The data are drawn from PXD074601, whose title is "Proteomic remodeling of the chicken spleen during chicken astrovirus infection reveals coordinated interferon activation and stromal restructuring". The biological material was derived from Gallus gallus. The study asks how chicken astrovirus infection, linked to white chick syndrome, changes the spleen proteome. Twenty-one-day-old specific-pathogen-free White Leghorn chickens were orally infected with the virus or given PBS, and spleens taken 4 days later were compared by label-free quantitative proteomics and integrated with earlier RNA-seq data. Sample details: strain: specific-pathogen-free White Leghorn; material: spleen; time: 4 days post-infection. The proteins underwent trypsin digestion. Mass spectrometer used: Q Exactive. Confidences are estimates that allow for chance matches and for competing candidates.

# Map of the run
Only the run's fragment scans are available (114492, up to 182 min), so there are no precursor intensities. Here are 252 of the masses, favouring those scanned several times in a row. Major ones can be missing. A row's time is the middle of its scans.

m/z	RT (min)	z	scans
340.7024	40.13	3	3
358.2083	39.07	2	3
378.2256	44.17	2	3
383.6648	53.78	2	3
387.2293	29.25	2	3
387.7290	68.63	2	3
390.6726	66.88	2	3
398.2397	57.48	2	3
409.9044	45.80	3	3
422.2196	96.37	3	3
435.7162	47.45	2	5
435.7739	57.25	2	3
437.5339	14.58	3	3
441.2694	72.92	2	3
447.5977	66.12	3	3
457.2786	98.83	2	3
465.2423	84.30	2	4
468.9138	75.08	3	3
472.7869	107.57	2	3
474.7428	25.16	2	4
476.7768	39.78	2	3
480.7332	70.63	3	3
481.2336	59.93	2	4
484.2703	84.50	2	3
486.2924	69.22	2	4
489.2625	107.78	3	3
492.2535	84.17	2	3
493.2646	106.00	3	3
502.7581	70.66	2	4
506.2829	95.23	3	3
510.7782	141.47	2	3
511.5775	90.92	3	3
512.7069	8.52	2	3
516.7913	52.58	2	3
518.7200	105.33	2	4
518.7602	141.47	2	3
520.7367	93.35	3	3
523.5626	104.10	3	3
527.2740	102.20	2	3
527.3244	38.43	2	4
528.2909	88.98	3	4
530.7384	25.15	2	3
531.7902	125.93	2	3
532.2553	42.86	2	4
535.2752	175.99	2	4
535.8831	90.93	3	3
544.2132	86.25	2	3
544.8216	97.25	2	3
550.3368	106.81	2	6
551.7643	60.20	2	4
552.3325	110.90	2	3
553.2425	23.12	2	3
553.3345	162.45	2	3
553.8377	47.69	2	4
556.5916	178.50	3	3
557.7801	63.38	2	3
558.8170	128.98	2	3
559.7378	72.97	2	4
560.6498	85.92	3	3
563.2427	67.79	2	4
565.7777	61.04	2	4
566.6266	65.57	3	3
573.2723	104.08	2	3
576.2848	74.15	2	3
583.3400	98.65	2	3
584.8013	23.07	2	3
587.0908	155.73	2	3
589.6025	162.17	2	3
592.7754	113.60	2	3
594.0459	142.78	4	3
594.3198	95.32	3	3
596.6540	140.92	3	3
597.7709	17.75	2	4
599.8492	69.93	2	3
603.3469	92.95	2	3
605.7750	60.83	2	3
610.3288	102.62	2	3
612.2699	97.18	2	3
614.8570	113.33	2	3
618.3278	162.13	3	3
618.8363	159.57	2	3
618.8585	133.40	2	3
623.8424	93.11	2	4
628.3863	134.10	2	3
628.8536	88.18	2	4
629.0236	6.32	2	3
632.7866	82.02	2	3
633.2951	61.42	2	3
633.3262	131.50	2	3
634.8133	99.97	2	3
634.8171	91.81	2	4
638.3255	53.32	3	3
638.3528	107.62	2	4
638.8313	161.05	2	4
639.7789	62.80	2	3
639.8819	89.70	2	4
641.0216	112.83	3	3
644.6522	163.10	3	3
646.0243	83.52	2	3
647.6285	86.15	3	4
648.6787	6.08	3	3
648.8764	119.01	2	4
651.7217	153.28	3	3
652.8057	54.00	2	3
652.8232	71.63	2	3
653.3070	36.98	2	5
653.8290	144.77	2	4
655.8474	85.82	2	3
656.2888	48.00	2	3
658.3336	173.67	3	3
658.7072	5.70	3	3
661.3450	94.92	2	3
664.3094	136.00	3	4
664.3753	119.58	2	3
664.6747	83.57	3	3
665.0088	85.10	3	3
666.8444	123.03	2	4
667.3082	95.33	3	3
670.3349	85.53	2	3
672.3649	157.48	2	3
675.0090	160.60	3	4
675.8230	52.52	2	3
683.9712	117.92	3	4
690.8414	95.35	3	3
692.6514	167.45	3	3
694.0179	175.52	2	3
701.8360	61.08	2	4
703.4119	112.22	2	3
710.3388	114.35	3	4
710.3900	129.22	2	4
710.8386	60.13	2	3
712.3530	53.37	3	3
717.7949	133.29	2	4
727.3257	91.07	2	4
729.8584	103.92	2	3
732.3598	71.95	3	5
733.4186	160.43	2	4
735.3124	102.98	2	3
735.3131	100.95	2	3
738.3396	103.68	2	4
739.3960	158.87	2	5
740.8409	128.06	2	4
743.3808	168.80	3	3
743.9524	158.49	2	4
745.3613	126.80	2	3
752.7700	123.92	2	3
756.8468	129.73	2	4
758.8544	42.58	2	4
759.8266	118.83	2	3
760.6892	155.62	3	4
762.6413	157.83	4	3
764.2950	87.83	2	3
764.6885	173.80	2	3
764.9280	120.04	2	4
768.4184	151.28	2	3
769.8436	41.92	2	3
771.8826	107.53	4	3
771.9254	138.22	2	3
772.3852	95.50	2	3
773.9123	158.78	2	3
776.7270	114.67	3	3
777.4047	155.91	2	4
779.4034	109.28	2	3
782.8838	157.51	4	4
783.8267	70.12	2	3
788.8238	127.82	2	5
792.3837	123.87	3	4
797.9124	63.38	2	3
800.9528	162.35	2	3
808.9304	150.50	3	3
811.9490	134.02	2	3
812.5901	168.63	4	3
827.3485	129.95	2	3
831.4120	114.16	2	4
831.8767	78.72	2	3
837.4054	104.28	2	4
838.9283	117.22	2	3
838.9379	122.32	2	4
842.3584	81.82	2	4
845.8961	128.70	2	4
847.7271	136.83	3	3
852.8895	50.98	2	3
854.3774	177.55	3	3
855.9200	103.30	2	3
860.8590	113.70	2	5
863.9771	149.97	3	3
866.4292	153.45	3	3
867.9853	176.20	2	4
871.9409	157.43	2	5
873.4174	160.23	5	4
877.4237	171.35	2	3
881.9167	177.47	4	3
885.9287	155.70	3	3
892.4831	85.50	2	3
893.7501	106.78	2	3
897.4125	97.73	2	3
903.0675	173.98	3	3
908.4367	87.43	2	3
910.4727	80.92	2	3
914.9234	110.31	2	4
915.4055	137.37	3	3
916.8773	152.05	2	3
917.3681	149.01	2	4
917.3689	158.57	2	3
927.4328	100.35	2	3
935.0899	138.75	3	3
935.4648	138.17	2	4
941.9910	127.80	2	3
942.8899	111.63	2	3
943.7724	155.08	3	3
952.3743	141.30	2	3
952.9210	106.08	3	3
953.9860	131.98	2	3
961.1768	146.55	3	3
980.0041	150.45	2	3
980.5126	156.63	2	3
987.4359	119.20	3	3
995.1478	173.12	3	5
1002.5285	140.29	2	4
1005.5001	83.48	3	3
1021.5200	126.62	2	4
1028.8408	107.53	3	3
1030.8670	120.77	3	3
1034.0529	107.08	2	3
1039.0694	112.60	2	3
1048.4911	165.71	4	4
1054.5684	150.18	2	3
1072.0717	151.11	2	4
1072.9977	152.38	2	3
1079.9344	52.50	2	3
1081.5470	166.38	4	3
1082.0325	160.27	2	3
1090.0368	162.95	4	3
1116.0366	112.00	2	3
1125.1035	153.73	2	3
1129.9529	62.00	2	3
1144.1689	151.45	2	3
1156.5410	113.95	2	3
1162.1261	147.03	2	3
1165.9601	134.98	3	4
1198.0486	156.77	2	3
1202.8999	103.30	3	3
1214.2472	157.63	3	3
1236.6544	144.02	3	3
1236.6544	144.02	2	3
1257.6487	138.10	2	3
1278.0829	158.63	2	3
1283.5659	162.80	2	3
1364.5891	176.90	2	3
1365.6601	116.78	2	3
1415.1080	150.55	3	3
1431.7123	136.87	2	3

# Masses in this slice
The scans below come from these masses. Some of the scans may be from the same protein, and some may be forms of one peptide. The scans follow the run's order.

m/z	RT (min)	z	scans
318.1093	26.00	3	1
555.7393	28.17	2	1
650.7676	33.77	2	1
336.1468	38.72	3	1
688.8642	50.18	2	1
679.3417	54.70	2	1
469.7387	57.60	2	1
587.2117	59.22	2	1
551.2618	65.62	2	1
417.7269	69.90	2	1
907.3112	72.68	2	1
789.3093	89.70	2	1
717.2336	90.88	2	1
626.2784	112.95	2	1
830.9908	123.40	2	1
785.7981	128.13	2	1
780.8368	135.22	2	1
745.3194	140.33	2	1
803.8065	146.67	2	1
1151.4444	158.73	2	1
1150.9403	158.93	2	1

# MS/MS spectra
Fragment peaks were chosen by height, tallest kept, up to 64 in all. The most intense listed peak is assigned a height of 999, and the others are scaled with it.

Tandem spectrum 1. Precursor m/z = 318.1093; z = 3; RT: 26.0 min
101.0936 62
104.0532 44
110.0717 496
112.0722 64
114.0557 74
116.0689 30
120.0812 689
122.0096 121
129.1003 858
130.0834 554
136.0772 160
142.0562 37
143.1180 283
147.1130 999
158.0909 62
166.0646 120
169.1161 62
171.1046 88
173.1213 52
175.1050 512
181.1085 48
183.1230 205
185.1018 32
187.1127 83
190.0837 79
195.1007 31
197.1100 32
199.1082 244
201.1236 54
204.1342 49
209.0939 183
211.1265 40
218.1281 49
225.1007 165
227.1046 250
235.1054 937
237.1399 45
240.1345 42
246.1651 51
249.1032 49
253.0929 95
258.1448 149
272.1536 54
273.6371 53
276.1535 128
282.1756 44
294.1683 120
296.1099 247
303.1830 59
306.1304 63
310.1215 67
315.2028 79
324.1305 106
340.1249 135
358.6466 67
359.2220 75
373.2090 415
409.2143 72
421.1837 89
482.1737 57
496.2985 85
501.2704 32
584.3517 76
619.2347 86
Assigned peaks: 110.0717 = imm H, 122.0096 = a(1), 147.1130 = y(1), 296.1099 = y(2), 310.1215 = y(5)++, 324.1305 = internal HAD, 358.6466 = y(6)++, 421.1837 = internal PHAD, 482.1737 = y(4), 619.2347 = y(5)
Ranking: {"C[Methylthio]SPHADC[Methylthio]K": "secure"}
Source protein: Fibrillin-1 (FBN1, A0A8V0ZDK1)

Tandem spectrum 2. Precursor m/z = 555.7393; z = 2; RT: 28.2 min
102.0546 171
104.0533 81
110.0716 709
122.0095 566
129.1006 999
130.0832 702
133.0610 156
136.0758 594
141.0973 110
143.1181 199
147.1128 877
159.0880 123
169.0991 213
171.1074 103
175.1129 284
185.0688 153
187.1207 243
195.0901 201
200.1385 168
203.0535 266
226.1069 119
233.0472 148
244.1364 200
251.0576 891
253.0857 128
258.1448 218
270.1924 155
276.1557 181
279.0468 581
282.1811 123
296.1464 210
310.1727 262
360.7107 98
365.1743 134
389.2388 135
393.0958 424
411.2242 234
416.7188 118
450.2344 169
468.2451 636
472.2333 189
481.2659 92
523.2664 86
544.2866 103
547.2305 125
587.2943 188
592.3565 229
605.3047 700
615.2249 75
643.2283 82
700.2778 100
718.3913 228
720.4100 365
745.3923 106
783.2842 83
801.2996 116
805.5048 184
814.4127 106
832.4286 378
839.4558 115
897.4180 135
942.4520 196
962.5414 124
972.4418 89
Assigned peaks: 102.0546 = imm E, 110.0716 = imm H, 122.0095 = a(1), 129.1006 = y(1)-H2O, 136.0758 = imm Y, 147.1128 = y(1), 279.0468 = b(2), 310.1727 = y(2), 411.2242 = y(3), 416.7188 = y(7)++, 450.2344 = y(4)-H2O, 468.2451 = y(4), 472.2333 = y(8)-H2O++, 547.2305 = precursor-NH3++, 587.2943 = y(5)-H2O, 605.3047 = y(5), 643.2283 = b(5), 718.3913 = y(6), 783.2842 = b(7)-H2O, 801.2996 = b(7), 814.4127 = y(7)-H2O, 832.4286 = y(7)
Ranking: {"C[Methylthio]ENLHGTYK": "secure"}
Source protein: Fibrillin-1 (FBN1, A0A8V0ZDK1)
Another precursor seems to contribute: RLPPQQIEK [z=2] - 270.1924 = b(2), 276.1557 = y(2), 389.2388 = y(3), 592.3565 = b(5), 720.4100 = b(6), 962.5414 = b(8)

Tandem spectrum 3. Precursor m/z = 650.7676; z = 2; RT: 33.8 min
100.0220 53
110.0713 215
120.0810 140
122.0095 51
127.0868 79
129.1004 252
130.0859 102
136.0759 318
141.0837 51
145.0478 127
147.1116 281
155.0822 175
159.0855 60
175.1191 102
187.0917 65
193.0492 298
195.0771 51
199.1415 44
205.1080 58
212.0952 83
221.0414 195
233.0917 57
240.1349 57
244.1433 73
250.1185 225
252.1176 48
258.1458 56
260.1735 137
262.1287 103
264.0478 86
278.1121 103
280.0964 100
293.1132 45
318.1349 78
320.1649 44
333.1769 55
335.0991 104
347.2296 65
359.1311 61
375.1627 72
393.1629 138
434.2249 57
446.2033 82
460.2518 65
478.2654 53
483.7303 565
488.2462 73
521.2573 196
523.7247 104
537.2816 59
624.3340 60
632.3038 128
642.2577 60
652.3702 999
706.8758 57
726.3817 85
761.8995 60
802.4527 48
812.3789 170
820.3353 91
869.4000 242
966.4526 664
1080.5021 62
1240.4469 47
Assigned peaks: 130.0859 = y(1)-NH3, 136.0759 = imm Y, 147.1116 = y(1), 193.0492 = a(2), 221.0414 = b(2), 333.1769 = y(3), 434.2249 = y(4), 446.2033 = internal PGYQ, 483.7303 = y(9)++, 521.2573 = y(5), 642.2577 = precursor-NH3++, 812.3789 = y(7), 869.4000 = y(8), 966.4526 = y(9), 1080.5021 = y(10)
Ranking: {"AC[Methylthio]NPGYQSTADK": "secure"}
Source protein: Fibrillin-1 (FBN1, A0A8V0ZDK1)

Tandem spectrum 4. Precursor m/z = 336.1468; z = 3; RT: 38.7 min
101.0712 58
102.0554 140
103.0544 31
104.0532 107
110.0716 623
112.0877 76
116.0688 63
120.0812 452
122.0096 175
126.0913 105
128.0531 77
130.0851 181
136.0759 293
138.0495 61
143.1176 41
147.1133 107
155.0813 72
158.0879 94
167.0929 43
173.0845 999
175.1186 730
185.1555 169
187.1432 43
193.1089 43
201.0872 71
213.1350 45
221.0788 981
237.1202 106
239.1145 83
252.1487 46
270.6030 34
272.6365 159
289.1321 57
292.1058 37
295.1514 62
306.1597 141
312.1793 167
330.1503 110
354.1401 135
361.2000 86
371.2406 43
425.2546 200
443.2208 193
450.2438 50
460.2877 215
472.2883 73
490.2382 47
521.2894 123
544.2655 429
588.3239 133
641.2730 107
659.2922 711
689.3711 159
Assigned peaks: 104.0532 = imm M, 110.0716 = imm H, 112.0877 = imm R-NH3, 175.1186 = y(1), 221.0788 = a(2), 239.1145 = internal TH, 272.6365 = y(4)++, 289.1321 = y(2)-NH3, 306.1597 = y(2), 330.1503 = y(5)++, 354.1401 = internal DTH, 443.2208 = y(3), 544.2655 = y(4), 659.2922 = y(5)
Ranking: {"VC[Methylthio]VDTHMR": "secure"}
Source protein: Fibrillin-1 (FBN1, A0A8V0ZDK1)

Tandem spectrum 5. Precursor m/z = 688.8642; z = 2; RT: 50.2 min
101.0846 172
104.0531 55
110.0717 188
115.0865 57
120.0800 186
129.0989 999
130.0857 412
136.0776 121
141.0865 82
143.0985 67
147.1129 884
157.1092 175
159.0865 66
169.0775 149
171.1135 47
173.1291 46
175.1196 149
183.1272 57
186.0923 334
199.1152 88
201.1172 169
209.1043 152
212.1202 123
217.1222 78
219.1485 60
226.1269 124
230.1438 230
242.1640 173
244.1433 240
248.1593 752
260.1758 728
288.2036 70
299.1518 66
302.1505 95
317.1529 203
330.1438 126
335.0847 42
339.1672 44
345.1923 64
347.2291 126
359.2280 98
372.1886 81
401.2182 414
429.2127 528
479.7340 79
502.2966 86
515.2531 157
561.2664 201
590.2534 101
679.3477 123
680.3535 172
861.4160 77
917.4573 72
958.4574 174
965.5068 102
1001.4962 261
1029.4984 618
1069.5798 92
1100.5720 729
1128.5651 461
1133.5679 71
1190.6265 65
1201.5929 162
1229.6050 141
Assigned peaks: 130.0857 = y(1)-NH3, 147.1129 = y(1), 248.1593 = y(2), 335.0847 = b(3), 347.2291 = y(3), 479.7340 = b(9)++, 515.2531 = b(10)++, 590.2534 = b(5), 958.4574 = b(9), 1001.4962 = a(10), 1029.4984 = b(10), 1100.5720 = a(11), 1128.5651 = b(11), 1229.6050 = b(12)
Ranking: {"GQC[Methylthio]VRPLTGAVTK picked at isotope +1": "secure"}
Source protein: Fibrillin-1 (FBN1, A0A8V0ZDK1)

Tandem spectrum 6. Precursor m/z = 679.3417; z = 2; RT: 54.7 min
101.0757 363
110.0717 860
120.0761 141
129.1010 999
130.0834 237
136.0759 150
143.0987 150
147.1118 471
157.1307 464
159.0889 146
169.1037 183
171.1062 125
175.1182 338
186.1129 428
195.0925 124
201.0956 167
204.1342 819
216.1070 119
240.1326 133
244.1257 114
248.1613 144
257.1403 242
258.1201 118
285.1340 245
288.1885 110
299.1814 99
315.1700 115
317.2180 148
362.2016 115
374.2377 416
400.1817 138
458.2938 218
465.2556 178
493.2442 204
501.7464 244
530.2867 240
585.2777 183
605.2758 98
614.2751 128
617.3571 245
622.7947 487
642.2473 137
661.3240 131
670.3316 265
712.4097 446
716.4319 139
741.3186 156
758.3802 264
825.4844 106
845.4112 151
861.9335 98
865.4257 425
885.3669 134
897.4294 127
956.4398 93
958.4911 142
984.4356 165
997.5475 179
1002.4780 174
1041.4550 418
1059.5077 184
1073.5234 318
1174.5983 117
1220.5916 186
Assigned peaks: 110.0717 = imm H, 129.1010 = y(1)-H2O, 147.1118 = y(1), 204.1342 = y(2), 317.2180 = y(3), 374.2377 = y(4), 465.2556 = a(5), 493.2442 = b(5), 501.7464 = y(10)++, 585.2777 = y(12)-H2O++, 614.2751 = y(13)-NH3++, 617.3571 = y(7), 622.7947 = y(13)++, 642.2473 = b(6), 670.3316 = precursor-H2O++, 716.4319 = y(8), 741.3186 = b(7), 865.4257 = y(9), 885.3669 = b(9), 956.4398 = a(10), 984.4356 = b(10), 1002.4780 = y(10), 1041.4550 = b(11), 1059.5077 = y(11)
Ranking: {"IGQGHC[Methylthio]VSGVGLGK": "secure"}
Source protein: Fibrillin-1 (FBN1, A0A8V0ZDK1)

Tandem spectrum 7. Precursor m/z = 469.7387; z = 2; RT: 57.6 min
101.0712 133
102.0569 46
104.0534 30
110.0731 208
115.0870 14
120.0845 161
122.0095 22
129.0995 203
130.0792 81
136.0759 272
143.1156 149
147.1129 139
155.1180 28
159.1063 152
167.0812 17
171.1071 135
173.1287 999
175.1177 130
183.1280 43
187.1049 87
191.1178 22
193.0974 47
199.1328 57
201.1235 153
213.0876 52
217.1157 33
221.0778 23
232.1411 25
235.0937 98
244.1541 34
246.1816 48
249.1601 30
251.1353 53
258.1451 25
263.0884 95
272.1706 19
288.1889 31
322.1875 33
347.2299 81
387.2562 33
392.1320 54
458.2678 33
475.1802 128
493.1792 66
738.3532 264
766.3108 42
Assigned peaks: 147.1129 = y(1), 173.1287 = a(2), 201.1235 = b(2), 246.1816 = y(2), 347.2299 = y(3), 392.1320 = internal C[Methylthio]IE, 493.1792 = internal C[Methylthio]IET, 738.3532 = y(6)
Ranking: {"TVC[Methylthio]IETVK": "uncertain"}
Source protein: Fibrillin-1 (FBN1, A0A8V0ZDK1), if the peptide is right

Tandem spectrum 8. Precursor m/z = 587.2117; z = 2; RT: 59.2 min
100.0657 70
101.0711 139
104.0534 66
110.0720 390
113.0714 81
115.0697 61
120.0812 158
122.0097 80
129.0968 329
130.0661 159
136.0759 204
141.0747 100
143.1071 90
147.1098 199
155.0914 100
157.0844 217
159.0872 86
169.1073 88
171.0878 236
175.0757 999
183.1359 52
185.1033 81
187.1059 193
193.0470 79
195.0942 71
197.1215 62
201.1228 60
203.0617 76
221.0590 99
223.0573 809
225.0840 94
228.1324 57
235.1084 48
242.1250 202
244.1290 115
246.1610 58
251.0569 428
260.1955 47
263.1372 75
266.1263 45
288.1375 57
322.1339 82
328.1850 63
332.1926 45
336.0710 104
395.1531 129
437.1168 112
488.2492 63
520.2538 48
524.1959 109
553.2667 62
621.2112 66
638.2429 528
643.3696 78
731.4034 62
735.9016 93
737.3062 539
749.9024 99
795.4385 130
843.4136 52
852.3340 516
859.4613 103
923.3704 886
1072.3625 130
Assigned peaks: 223.0573 = a(2), 336.0710 = internal C[Methylthio]AD, 395.1531 = y(3), 437.1168 = b(4), 524.1959 = y(4), 621.2112 = y(5)-NH3, 638.2429 = y(5), 737.3062 = y(6), 852.3340 = y(7), 923.3704 = y(8), 1072.3625 = y(9)
Ranking: {"TC[Methylthio]ADVNEC[Methylthio]AR": "secure"}
Source protein: Fibrillin-1 (FBN1, A0A8V0ZDK1)

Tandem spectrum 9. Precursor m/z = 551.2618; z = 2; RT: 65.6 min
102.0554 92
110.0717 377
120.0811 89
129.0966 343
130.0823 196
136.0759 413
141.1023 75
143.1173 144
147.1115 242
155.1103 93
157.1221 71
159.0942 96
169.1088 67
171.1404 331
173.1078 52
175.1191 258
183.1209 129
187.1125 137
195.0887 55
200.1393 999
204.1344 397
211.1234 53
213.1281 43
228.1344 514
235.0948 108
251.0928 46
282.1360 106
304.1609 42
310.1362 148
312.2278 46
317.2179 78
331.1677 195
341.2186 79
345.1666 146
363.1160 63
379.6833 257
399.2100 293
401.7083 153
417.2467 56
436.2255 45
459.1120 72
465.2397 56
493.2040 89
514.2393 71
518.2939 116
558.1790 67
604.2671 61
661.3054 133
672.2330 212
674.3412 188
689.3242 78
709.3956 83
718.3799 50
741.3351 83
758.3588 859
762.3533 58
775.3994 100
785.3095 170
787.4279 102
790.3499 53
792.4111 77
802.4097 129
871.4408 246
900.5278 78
Assigned peaks: 110.0717 = imm H, 147.1115 = y(1), 204.1344 = y(2), 317.2179 = y(3), 459.1120 = b(4), 465.2397 = y(8)++, 558.1790 = b(5), 672.2330 = b(6), 785.3095 = b(7), 792.4111 = y(7)
Ranking: {"N[Deamidated]GHC[Methylthio]VNLIGK": "secure"}
Source protein: Fibrillin-1 (FBN1, A0A8V0ZDK1)

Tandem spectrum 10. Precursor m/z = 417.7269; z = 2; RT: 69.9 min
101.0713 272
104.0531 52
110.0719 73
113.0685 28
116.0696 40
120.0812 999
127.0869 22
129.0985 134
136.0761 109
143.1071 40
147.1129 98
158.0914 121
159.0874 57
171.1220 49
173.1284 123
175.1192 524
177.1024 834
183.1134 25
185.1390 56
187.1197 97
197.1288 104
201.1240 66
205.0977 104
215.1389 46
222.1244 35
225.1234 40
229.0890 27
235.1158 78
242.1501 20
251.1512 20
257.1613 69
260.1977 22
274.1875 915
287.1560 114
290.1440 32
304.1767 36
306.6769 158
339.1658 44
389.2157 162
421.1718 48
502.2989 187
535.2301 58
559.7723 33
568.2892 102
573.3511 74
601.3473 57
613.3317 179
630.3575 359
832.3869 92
Assigned peaks: 101.0713 = imm Q, 120.0812 = imm F, 158.0914 = y(1)-NH3, 175.1192 = y(1), 177.1024 = a(2), 205.0977 = b(2), 242.1501 = internal QL, 257.1613 = y(2)-NH3, 274.1875 = y(2), 306.6769 = y(5)-H2O++, 389.2157 = y(3), 502.2989 = y(4), 613.3317 = y(5)-NH3, 630.3575 = y(5)
Ranking: {"GFQLDVR": "secure"}
Source protein: Fibrillin-1 (FBN1, A0A8V0ZDK1)

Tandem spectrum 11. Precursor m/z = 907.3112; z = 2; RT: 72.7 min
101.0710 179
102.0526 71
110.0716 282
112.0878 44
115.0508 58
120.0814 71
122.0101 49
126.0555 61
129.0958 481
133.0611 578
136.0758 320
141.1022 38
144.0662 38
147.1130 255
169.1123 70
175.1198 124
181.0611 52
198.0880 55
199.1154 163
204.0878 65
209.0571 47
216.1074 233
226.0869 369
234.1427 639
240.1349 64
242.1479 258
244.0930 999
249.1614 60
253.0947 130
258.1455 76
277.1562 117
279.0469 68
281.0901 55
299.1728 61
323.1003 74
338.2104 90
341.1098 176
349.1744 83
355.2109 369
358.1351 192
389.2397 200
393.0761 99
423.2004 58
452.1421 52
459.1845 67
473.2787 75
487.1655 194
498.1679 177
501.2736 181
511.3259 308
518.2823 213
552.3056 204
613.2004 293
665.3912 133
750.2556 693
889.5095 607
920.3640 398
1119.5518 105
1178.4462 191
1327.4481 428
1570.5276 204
Assigned peaks: 101.0710 = imm Q, 110.0716 = imm H, 147.1130 = y(1), 234.1427 = y(2), 244.0930 = b(2), 253.0947 = internal HD, 279.0469 = internal EC[Methylthio], 341.1098 = b(3)-NH3, 349.1744 = y(3), 358.1351 = b(3), 423.2004 = internal GIHD, 498.1679 = y(4), 613.2004 = y(5), 750.2556 = y(6), 920.3640 = y(8), 1178.4462 = y(10), 1327.4481 = y(11), 1570.5276 = y(13)
Ranking: {"DQNEC[Methylthio]EEGIHDC[Methylthio]DSK": "secure"}
Source protein: Fibrillin-1 (FBN1, A0A8V0ZDK1)

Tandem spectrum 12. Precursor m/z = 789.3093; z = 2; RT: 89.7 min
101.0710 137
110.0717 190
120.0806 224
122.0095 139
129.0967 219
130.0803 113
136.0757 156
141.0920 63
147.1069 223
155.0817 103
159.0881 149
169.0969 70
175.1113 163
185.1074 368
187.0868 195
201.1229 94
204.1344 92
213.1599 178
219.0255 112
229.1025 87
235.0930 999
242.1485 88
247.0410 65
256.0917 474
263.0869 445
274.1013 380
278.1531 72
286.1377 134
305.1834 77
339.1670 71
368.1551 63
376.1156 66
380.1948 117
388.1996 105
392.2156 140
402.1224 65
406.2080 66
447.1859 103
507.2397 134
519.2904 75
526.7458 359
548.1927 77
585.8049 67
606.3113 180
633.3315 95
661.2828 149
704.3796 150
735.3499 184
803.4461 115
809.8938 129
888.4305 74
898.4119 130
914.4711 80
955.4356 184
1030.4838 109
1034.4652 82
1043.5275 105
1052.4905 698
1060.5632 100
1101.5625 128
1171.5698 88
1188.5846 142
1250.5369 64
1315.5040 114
Assigned peaks: 122.0095 = a(1), 136.0757 = imm Y, 204.1344 = y(2), 235.0930 = a(2), 263.0869 = b(2), 305.1834 = y(3), 392.2156 = y(4), 447.1859 = internal PGYE, 507.2397 = y(5), 526.7458 = y(10)++, 606.3113 = y(6), 661.2828 = internal PGYEVD, 735.3499 = y(7), 898.4119 = y(8), 955.4356 = y(9), 1034.4652 = y(10)-H2O, 1052.4905 = y(10), 1315.5040 = y(12)
Ranking: {"C[Methylthio]IC[Methylthio]NPGYEVDSTGK": "secure"}
Source protein: Fibrillin-1 (FBN1, A0A8V0ZDK1)

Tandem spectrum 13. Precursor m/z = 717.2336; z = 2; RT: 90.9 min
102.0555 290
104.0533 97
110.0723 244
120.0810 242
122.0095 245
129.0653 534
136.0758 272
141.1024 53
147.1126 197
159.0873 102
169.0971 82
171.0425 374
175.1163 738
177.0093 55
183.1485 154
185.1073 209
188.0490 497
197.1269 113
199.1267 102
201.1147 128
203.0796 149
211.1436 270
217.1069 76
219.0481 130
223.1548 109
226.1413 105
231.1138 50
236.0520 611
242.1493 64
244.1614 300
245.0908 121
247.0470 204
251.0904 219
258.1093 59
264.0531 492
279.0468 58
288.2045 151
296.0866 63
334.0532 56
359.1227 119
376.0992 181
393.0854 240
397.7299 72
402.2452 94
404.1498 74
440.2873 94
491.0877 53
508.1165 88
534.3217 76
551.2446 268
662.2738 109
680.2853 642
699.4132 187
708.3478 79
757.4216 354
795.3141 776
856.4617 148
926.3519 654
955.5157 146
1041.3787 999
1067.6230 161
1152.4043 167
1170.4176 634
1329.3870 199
Assigned peaks: 102.0555 = imm E, 104.0533 = imm M, 175.1163 = y(1), 236.0520 = a(2), 279.0468 = internal C[Methylthio]E, 288.2045 = y(2), 393.0854 = b(3), 402.2452 = y(3), 491.0877 = b(4)-NH3, 508.1165 = b(4), 551.2446 = y(4), 662.2738 = y(5)-H2O, 680.2853 = y(5), 795.3141 = y(6), 926.3519 = y(7), 1041.3787 = y(8), 1152.4043 = y(9)-H2O, 1170.4176 = y(9)
Ranking: {"NC[Methylthio]EDMDEC[Methylthio]NIR": "secure"}
Source protein: Fibrillin-1 (FBN1, A0A8V0ZDK1)

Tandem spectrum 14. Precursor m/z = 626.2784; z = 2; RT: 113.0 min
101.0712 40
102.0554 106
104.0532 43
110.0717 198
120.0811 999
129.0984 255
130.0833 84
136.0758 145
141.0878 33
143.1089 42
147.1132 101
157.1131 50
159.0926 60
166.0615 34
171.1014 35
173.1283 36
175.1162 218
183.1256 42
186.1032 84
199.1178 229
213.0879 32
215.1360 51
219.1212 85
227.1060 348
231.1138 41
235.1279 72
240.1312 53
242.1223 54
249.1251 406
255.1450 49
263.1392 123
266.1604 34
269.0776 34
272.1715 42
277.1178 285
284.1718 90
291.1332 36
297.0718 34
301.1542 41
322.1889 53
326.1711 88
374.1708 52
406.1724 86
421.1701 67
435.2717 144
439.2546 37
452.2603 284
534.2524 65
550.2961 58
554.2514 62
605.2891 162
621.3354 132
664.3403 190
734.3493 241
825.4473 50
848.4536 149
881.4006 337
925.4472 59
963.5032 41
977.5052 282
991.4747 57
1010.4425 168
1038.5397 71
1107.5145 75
Assigned peaks: 102.0554 = imm E, 120.0811 = imm F, 175.1162 = y(1), 255.1450 = y(2)-NH3, 272.1715 = y(2), 374.1708 = internal PEF, 421.1701 = y(3), 534.2524 = y(4), 554.2514 = y(9)++, 605.2891 = y(5), 881.4006 = y(7), 1010.4425 = y(8)
Ranking: {"GSPEFEALC[Methylthio]PR": "secure"}
Source protein: Fibrillin-1 (FBN1, A0A8V0ZDK1)

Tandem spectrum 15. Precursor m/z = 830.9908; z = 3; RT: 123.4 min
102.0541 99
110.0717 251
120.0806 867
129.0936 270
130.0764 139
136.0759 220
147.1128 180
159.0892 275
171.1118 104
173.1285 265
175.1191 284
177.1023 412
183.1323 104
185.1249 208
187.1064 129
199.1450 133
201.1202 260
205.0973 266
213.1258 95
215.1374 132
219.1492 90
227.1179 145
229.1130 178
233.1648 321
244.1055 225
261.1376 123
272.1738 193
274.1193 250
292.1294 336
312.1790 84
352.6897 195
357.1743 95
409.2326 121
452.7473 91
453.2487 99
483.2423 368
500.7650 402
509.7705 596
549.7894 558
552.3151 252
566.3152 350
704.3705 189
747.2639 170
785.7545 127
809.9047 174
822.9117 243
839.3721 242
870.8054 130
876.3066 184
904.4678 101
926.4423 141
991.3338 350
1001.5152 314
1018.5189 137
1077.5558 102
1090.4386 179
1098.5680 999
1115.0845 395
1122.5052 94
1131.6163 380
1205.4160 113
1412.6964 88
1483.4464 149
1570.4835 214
Assigned peaks: 102.0541 = imm E, 110.0717 = imm H, 120.0806 = imm F, 175.1191 = y(1), 177.1023 = a(2), 205.0973 = b(2), 274.1193 = b(3)-H2O, 292.1294 = b(3), 312.1790 = y(2), 357.1743 = internal LDQ, 483.2423 = y(4), 747.2639 = y(6), 785.7545 = y(13)++, 870.8054 = y(15)++, 876.3066 = y(7), 991.3338 = y(8), 1205.4160 = y(10), 1483.4464 = y(12), 1570.4835 = y(13)
Ranking: {"GFSLDQTGLSC[Methylthio]EDVDEC[Methylthio]DGNHR picked at isotope +2": "secure"}
Source protein: Fibrillin-1 (FBN1, A0A8V0ZDK1)

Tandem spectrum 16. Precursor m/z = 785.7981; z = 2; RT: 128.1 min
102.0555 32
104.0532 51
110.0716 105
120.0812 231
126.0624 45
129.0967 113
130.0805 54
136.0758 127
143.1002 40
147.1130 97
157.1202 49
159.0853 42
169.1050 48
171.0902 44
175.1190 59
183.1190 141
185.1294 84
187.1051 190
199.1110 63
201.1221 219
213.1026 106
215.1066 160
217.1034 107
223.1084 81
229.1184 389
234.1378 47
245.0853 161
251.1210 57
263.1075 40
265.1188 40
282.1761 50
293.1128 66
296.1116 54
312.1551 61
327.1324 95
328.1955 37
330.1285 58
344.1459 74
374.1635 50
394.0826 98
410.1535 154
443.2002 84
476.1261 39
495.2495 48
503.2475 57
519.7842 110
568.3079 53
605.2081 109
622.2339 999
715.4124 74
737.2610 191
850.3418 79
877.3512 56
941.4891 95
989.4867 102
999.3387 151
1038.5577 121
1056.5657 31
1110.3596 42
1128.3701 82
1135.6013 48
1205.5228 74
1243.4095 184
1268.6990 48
Assigned peaks: 102.0555 = imm E, 147.1130 = y(1), 201.1221 = a(2), 229.1184 = b(2), 296.1116 = y(2), 327.1324 = internal PDN, 330.1285 = internal DVD, 344.1459 = internal VDE, 410.1535 = y(3), 476.1261 = internal PDNC[Methylthio], 605.2081 = y(5)-NH3, 622.2339 = y(5), 737.2610 = y(6), 850.3418 = y(7), 999.3387 = y(8), 1243.4095 = y(10)
Ranking: {"LDVDEC[Methylthio]LDPDNC[Methylthio]K": "secure"}
Source protein: Fibrillin-1 (FBN1, A0A8V0ZDK1)

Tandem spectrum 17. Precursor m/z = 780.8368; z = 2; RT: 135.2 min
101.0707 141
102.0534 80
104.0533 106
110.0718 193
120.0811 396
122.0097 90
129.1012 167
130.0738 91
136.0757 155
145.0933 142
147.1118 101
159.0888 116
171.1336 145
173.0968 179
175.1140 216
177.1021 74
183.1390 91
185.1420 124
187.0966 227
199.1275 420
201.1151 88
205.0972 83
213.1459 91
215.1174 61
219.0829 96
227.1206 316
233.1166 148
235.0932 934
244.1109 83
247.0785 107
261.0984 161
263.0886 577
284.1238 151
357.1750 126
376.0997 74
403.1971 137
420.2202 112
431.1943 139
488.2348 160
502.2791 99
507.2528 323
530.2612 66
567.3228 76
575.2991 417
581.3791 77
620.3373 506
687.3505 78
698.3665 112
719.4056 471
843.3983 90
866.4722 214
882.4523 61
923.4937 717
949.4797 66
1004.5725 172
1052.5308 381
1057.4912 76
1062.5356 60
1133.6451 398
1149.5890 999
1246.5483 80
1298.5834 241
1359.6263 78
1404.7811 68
Assigned peaks: 102.0534 = imm E, 120.0811 = imm F, 122.0097 = a(1), 177.1021 = internal GF-CO, 205.0972 = internal GF, 235.0932 = a(2), 263.0886 = b(2), 284.1238 = internal PEG, 376.0997 = internal C[Methylthio]PE, 403.1971 = y(4)-NH3, 420.2202 = y(4), 431.1943 = internal PEGF, 507.2528 = y(5), 530.2612 = internal PEGFV, 575.2991 = y(11)++, 620.3373 = y(6), 719.4056 = y(7), 866.4722 = y(8), 923.4937 = y(9), 1052.5308 = y(10), 1149.5890 = y(11), 1298.5834 = y(12)
Ranking: {"C[Methylthio]LC[Methylthio]PEGFVLSSTGR": "secure"}
Source protein: Fibrillin-1 (FBN1, A0A8V0ZDK1)

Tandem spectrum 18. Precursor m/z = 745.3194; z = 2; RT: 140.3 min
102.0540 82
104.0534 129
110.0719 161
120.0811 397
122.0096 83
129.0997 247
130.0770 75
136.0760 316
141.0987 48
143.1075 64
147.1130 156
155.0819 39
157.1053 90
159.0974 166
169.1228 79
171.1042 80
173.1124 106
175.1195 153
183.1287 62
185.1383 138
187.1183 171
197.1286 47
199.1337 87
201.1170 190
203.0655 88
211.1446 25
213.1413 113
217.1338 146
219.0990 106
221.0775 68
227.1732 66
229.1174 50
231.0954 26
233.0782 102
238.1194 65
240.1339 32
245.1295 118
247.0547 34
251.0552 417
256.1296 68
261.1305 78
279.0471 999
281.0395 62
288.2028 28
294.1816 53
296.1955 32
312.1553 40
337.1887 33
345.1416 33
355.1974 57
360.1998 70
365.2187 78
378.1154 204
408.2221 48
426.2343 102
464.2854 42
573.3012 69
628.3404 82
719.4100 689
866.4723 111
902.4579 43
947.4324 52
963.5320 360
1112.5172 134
Assigned peaks: 102.0540 = imm E, 120.0811 = imm F, 122.0096 = a(1), 147.1130 = y(1), 155.0819 = internal PG, 217.1338 = internal PF-CO, 229.1174 = internal EV, 238.1194 = internal PGT-H2O, 245.1295 = internal PF, 251.0552 = a(2), 256.1296 = internal PGT, 279.0471 = b(2), 294.1816 = y(2), 355.1974 = internal PGTV, 365.2187 = y(3), 378.1154 = b(3), 426.2343 = internal PGTVA, 464.2854 = y(4), 573.3012 = internal PGTVAF, 719.4100 = y(7), 866.4723 = y(8), 963.5320 = y(9)
Ranking: {"C[Methylthio]EVC[Methylthio]PFPGTVAFK": "secure"}
Source protein: Fibrillin-1 (FBN1, A0A8V0ZDK1)

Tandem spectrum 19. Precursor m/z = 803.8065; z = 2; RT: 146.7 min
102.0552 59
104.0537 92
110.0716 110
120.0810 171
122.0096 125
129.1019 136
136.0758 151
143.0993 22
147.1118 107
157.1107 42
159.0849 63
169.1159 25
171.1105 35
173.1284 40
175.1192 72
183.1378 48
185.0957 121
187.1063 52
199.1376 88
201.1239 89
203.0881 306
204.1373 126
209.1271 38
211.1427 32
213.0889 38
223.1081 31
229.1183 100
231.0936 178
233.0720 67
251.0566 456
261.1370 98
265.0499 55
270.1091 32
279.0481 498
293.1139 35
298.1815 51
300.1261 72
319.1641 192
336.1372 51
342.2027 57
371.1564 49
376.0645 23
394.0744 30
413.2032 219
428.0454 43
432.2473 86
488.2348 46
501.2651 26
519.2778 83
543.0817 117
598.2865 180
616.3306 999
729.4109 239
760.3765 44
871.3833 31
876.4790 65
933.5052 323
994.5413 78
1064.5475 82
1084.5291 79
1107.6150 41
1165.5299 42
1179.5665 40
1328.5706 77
Assigned peaks: 102.0552 = imm E, 104.0537 = imm M, 120.0810 = imm F, 122.0096 = a(1), 129.1019 = y(1)-H2O, 147.1118 = y(1), 173.1284 = internal SL-CO, 187.1063 = y(2)-NH3, 201.1239 = internal SL, 204.1373 = y(2), 211.1427 = internal LP, 229.1183 = internal LD, 251.0566 = a(2), 279.0481 = b(2), 319.1641 = y(3), 336.1372 = internal MGF, 376.0645 = internal EC[Methylthio]D-H2O, 394.0744 = internal EC[Methylthio]D, 413.2032 = internal PSLD, 428.0454 = b(3), 432.2473 = y(4), 501.2651 = y(5)-H2O, 519.2778 = y(5), 616.3306 = y(6), 729.4109 = y(7), 876.4790 = y(8), 933.5052 = y(9), 1064.5475 = y(10), 1179.5665 = y(11), 1328.5706 = y(12)
Ranking: {"C[Methylthio]EC[Methylthio]DMGFLPSLDGK": "secure"}
Source protein: Fibrillin-1 (FBN1, A0A8V0ZDK1)

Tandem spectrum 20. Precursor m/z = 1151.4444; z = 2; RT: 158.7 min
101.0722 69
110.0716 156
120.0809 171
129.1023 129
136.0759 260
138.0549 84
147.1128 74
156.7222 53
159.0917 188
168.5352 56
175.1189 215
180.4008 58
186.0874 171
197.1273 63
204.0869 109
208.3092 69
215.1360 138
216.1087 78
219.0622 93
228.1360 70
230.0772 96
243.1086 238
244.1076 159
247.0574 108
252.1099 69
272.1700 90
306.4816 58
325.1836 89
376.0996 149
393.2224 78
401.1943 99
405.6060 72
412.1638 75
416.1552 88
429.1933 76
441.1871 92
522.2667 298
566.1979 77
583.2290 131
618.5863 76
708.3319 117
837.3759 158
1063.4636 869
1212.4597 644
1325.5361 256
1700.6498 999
Assigned peaks: 101.0722 = imm Q, 120.0809 = imm F, 159.0917 = imm W, 175.1189 = y(1), 186.0874 = b(2), 219.0622 = internal PC[Methylthio]-CO, 243.1086 = b(3), 244.1076 = internal GW, 247.0574 = internal PC[Methylthio], 376.0996 = internal PC[Methylthio]E, 393.2224 = y(3), 401.1943 = a(4), 412.1638 = b(4)-NH3, 416.1552 = internal GWGD, 429.1933 = b(4), 522.2667 = y(4), 583.2290 = b(6)-H2O, 708.3319 = y(6), 837.3759 = y(7), 1063.4636 = y(9), 1212.4597 = y(10), 1325.5361 = y(11), 1700.6498 = y(14)
Ranking: {"GQGWGDPC[Methylthio]ELC[Methylthio]PEEADEAFR picked at isotope +1": "secure"}
Source protein: Fibrillin-1 (FBN1, A0A8V0ZDK1)

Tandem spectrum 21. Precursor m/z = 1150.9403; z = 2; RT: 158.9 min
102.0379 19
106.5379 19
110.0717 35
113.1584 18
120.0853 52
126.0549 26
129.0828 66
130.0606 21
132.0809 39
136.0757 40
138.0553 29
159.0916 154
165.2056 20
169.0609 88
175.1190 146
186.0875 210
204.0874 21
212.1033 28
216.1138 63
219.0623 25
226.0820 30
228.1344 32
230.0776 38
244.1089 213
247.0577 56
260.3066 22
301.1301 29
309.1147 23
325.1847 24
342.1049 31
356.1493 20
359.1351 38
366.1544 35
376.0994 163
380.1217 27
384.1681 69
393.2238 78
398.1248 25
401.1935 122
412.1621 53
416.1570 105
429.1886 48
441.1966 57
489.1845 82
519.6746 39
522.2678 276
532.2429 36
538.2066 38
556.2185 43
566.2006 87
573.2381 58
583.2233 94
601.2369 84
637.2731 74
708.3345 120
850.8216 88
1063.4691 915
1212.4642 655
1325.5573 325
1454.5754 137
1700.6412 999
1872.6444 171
Assigned peaks: 159.0916 = imm W, 169.0609 = b(2)-NH3, 175.1190 = y(1), 186.0875 = b(2), 216.1138 = internal GW-CO, 219.0623 = internal PC[Methylthio]-CO, 226.0820 = b(3)-NH3, 244.1089 = internal GW, 247.0577 = internal PC[Methylthio], 301.1301 = internal GWG, 359.1351 = internal WGD, 376.0994 = internal PC[Methylthio]E, 393.2238 = y(3), 401.1935 = a(4), 412.1621 = b(4)-NH3, 416.1570 = internal GWGD, 429.1886 = b(4), 489.1845 = internal PC[Methylthio]EL, 522.2678 = y(4), 573.2381 = a(6), 583.2233 = b(6)-H2O, 601.2369 = b(6), 708.3345 = y(6), 850.8216 = y(14)++, 1063.4691 = y(9), 1212.4642 = y(10), 1325.5573 = y(11), 1700.6412 = y(14)
Ranking: {"GQGWGDPC[Methylthio]ELC[Methylthio]PEEADEAFR": "secure"}
Source protein: Fibrillin-1 (FBN1, A0A8V0ZDK1)

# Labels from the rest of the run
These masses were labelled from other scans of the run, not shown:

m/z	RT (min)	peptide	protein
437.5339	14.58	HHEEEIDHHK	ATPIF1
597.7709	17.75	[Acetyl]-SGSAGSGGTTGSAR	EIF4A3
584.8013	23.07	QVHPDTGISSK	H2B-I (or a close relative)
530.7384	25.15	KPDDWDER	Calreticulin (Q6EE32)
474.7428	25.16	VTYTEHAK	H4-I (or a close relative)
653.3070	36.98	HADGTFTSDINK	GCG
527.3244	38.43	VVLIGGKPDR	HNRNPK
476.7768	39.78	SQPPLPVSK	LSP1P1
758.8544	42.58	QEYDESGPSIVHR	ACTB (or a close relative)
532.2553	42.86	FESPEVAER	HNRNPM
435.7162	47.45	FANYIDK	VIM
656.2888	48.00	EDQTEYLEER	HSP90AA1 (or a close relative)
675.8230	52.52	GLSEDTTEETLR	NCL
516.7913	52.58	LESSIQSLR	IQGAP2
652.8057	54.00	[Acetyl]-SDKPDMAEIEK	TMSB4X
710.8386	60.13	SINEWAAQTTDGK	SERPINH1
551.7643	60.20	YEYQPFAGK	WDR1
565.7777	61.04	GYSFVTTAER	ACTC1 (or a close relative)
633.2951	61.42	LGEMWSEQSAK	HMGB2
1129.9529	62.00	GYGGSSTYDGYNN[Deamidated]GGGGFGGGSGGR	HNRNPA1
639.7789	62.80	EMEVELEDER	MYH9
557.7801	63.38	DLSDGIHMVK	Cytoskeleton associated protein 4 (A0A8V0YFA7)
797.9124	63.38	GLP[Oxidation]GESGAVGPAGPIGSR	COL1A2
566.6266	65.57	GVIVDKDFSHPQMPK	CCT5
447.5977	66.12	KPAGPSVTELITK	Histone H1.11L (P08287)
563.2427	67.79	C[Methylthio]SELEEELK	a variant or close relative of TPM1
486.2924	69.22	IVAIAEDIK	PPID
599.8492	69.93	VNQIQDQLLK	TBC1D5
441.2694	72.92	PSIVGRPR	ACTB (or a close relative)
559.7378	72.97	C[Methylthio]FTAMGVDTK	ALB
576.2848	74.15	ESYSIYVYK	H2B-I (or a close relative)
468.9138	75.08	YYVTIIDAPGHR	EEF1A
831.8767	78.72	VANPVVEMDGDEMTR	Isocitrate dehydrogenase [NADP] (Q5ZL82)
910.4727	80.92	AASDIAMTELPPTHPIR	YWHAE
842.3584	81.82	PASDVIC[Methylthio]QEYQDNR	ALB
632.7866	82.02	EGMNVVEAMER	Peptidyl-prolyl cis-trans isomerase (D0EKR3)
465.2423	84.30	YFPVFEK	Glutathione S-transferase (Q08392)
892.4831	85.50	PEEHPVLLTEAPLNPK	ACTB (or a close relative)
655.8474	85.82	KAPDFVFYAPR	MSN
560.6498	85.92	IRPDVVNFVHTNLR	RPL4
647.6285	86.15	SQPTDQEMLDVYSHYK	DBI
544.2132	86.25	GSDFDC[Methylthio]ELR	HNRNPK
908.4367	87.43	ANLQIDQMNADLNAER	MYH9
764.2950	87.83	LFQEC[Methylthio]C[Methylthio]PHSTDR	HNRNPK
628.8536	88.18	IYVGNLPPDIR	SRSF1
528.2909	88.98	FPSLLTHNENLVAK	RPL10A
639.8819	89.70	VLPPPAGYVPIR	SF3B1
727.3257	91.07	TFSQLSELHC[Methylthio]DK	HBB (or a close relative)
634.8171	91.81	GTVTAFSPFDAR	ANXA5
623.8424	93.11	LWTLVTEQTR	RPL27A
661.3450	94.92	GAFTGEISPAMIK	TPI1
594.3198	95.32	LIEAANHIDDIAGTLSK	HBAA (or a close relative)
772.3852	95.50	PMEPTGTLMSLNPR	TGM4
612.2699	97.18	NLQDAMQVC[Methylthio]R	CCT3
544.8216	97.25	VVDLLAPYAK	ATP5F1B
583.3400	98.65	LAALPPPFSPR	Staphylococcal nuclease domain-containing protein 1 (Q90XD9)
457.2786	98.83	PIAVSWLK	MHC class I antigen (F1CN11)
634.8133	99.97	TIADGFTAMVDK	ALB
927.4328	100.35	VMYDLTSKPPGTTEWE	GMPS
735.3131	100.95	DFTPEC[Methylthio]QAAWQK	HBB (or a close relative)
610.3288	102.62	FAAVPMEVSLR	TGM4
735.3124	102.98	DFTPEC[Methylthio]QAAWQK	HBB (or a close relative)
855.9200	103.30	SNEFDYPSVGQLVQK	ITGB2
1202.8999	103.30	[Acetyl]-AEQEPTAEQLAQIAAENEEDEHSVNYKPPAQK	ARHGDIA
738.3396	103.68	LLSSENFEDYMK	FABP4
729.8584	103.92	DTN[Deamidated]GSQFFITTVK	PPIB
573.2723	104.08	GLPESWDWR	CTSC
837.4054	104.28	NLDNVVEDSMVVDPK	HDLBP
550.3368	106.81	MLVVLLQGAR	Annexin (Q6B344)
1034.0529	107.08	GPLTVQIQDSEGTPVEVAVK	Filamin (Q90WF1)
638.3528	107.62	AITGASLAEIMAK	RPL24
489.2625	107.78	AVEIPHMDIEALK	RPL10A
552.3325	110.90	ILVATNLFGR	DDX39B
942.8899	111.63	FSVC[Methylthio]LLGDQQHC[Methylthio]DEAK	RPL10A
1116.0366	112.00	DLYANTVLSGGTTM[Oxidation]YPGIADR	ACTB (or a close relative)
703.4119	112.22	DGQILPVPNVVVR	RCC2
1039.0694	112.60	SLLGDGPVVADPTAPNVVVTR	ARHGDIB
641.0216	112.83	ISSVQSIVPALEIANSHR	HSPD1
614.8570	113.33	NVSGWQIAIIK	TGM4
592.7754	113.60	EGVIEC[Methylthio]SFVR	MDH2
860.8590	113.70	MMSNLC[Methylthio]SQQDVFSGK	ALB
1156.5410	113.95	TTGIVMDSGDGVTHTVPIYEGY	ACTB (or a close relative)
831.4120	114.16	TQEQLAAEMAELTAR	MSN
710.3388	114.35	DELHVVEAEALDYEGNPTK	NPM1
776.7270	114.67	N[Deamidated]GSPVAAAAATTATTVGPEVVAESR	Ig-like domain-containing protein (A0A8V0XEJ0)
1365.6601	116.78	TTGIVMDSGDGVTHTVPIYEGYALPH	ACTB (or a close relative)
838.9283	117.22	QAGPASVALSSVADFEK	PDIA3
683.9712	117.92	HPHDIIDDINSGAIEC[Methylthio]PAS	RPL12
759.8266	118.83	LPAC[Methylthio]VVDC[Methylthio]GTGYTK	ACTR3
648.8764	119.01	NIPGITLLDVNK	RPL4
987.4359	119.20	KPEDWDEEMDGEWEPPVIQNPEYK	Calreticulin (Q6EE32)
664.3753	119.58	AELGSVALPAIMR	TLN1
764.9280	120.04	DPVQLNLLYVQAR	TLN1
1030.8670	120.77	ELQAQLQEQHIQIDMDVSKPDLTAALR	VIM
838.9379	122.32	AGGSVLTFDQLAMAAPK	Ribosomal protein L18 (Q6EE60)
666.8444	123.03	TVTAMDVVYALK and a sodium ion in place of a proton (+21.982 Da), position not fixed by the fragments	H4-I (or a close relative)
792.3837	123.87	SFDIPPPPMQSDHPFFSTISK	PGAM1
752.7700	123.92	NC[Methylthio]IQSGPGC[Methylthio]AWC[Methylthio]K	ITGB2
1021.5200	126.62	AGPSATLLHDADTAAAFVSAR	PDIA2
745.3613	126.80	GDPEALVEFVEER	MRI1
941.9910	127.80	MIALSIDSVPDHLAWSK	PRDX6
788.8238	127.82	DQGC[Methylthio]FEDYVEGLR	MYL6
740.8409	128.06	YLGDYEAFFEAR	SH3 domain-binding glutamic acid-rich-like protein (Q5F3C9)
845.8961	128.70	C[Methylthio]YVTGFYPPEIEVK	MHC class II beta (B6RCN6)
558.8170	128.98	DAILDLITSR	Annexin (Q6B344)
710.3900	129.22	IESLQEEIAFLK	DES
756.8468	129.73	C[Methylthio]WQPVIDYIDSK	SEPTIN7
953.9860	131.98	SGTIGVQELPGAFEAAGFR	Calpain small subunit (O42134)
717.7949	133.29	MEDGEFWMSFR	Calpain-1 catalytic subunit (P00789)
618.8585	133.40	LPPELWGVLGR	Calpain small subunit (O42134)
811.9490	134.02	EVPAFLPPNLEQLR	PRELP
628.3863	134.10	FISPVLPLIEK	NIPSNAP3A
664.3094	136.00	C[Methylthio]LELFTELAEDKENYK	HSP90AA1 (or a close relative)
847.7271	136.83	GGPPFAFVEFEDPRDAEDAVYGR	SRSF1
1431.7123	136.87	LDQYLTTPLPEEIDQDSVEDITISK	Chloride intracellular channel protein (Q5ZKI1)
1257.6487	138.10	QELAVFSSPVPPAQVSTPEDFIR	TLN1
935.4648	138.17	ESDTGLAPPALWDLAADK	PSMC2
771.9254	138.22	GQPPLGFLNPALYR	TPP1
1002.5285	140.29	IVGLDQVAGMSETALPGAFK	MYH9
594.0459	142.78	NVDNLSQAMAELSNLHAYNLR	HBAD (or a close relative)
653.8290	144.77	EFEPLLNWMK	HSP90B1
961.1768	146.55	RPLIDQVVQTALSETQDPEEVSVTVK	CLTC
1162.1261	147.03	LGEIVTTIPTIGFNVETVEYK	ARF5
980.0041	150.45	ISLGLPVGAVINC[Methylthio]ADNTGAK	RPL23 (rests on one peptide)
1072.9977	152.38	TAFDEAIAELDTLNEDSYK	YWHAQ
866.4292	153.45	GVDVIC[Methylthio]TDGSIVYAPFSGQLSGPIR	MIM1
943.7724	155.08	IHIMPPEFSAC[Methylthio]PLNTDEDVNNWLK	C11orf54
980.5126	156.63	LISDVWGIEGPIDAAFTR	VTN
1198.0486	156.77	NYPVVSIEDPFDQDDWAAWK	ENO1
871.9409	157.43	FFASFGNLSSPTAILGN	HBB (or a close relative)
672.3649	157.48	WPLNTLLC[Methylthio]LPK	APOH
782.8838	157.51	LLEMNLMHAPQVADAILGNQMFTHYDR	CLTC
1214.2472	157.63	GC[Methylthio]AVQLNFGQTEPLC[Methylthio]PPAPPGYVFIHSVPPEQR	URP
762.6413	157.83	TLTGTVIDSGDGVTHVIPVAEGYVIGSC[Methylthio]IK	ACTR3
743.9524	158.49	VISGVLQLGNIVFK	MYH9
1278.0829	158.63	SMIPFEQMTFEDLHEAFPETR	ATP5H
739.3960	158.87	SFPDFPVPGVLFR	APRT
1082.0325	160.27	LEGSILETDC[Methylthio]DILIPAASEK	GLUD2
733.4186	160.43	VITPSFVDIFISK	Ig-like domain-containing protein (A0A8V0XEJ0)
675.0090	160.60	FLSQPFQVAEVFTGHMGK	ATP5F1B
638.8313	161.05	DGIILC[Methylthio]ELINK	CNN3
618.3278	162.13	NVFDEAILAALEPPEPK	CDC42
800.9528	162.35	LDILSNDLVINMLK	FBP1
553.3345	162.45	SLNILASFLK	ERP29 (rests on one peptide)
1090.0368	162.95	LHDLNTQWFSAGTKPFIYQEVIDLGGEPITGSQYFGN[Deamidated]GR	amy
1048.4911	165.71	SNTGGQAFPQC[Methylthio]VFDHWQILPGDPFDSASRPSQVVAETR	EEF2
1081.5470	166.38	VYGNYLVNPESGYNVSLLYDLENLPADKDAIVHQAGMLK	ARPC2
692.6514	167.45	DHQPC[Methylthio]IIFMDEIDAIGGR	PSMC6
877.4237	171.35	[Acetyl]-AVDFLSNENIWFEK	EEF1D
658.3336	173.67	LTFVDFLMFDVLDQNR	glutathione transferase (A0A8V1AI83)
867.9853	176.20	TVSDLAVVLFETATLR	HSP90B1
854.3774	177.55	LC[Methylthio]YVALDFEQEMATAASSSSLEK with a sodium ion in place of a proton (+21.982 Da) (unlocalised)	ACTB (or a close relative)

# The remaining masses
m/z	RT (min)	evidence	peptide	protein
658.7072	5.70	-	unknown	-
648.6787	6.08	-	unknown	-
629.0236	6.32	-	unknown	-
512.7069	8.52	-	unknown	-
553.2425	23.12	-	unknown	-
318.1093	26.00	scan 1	C[Methylthio]SPHADC[Methylthio]K	FBN1
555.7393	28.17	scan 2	C[Methylthio]ENLHGTYK	FBN1
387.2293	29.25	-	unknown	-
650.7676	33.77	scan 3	AC[Methylthio]NPGYQSTADK	FBN1
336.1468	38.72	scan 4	VC[Methylthio]VDTHMR	FBN1
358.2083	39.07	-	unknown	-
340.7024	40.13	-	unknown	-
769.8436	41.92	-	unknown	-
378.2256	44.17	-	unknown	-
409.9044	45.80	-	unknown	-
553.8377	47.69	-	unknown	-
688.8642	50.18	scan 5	GQC[Methylthio]VRPLTGAVTK picked at isotope +1	FBN1
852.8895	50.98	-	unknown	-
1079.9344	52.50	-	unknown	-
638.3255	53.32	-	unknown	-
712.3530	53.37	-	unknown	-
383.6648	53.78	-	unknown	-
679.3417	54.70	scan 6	IGQGHC[Methylthio]VSGVGLGK	FBN1
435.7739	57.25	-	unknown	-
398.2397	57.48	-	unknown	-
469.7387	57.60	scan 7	TVC[Methylthio]IETVK (uncertain)	FBN1, if the peptide is right
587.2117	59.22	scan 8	TC[Methylthio]ADVNEC[Methylthio]AR	FBN1
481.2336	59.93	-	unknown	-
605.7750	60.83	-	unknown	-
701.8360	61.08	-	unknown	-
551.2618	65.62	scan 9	N[Deamidated]GHC[Methylthio]VNLIGK	FBN1
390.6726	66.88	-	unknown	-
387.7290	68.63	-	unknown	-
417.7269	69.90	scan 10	GFQLDVR	FBN1
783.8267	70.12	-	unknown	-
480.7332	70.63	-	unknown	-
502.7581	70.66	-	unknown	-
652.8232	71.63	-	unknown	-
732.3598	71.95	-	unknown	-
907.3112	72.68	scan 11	DQNEC[Methylthio]EEGIHDC[Methylthio]DSK	FBN1
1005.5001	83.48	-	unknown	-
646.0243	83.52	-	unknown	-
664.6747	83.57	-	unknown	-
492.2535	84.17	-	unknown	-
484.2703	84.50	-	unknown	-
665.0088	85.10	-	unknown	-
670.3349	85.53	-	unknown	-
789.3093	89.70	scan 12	C[Methylthio]IC[Methylthio]NPGYEVDSTGK	FBN1
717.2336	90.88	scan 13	NC[Methylthio]EDMDEC[Methylthio]NIR	FBN1
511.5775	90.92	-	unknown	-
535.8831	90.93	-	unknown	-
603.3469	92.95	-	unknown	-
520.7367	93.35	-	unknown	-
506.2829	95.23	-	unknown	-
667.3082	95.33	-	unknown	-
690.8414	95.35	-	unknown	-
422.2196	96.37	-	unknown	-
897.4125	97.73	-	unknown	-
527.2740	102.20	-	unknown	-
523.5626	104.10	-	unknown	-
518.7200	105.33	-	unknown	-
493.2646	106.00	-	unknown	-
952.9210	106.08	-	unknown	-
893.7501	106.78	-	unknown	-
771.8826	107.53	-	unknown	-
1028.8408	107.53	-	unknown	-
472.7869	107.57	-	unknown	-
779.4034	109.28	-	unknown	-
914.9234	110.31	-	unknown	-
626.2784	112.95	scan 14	GSPEFEALC[Methylthio]PR	FBN1
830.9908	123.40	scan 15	GFSLDQTGLSC[Methylthio]EDVDEC[Methylthio]DGNHR picked at isotope +2	FBN1
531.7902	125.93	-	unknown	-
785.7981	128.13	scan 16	LDVDEC[Methylthio]LDPDNC[Methylthio]K	FBN1
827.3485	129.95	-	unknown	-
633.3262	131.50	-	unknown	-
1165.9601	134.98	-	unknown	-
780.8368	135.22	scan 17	C[Methylthio]LC[Methylthio]PEGFVLSSTGR	FBN1
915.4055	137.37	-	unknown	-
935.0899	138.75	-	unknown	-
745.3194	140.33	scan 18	C[Methylthio]EVC[Methylthio]PFPGTVAFK	FBN1
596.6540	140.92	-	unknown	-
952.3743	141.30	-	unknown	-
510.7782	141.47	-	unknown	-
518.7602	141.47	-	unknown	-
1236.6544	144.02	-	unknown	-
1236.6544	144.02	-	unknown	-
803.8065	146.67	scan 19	C[Methylthio]EC[Methylthio]DMGFLPSLDGK	FBN1
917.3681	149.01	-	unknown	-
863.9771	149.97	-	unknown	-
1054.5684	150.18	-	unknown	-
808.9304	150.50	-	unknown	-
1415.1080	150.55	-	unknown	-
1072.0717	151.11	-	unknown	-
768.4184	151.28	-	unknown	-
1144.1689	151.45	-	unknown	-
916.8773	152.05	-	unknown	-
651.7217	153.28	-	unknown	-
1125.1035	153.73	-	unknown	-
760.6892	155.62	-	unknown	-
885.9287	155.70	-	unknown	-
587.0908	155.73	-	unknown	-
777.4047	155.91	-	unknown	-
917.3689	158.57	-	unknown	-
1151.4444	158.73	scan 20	GQGWGDPC[Methylthio]ELC[Methylthio]PEEADEAFR picked at isotope +1	FBN1
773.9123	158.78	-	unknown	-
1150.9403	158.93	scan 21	GQGWGDPC[Methylthio]ELC[Methylthio]PEEADEAFR	FBN1
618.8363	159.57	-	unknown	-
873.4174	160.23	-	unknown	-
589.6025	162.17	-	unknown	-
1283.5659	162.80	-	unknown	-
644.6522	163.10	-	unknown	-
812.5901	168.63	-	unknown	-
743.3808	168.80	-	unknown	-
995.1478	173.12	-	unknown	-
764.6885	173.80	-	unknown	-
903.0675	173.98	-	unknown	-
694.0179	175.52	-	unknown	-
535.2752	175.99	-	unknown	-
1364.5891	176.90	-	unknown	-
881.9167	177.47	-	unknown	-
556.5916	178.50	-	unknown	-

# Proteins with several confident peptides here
- Scans 1, 2, 3, 4, 5, 6, 8, 9, 10, 11, 12, 13, 14, 15, 16, 17, 18, 19, 20 and 21: 19 peptides of Fibrillin-1 (FBN1, A0A8V0ZDK1). These scans cover residues 478-484, 568-578, 650-657, 667-679, 738-760, 998-1008, 1166-1175, 1179-1190, 1372-1379, 1427-1440, 1968-1977, 2036-2049, 2087-2106, 2124-2136, 2245-2259, 2373-2385, 2553-2574 and 2679-2692 of its 2869 residues. Scan 7 may belong here too.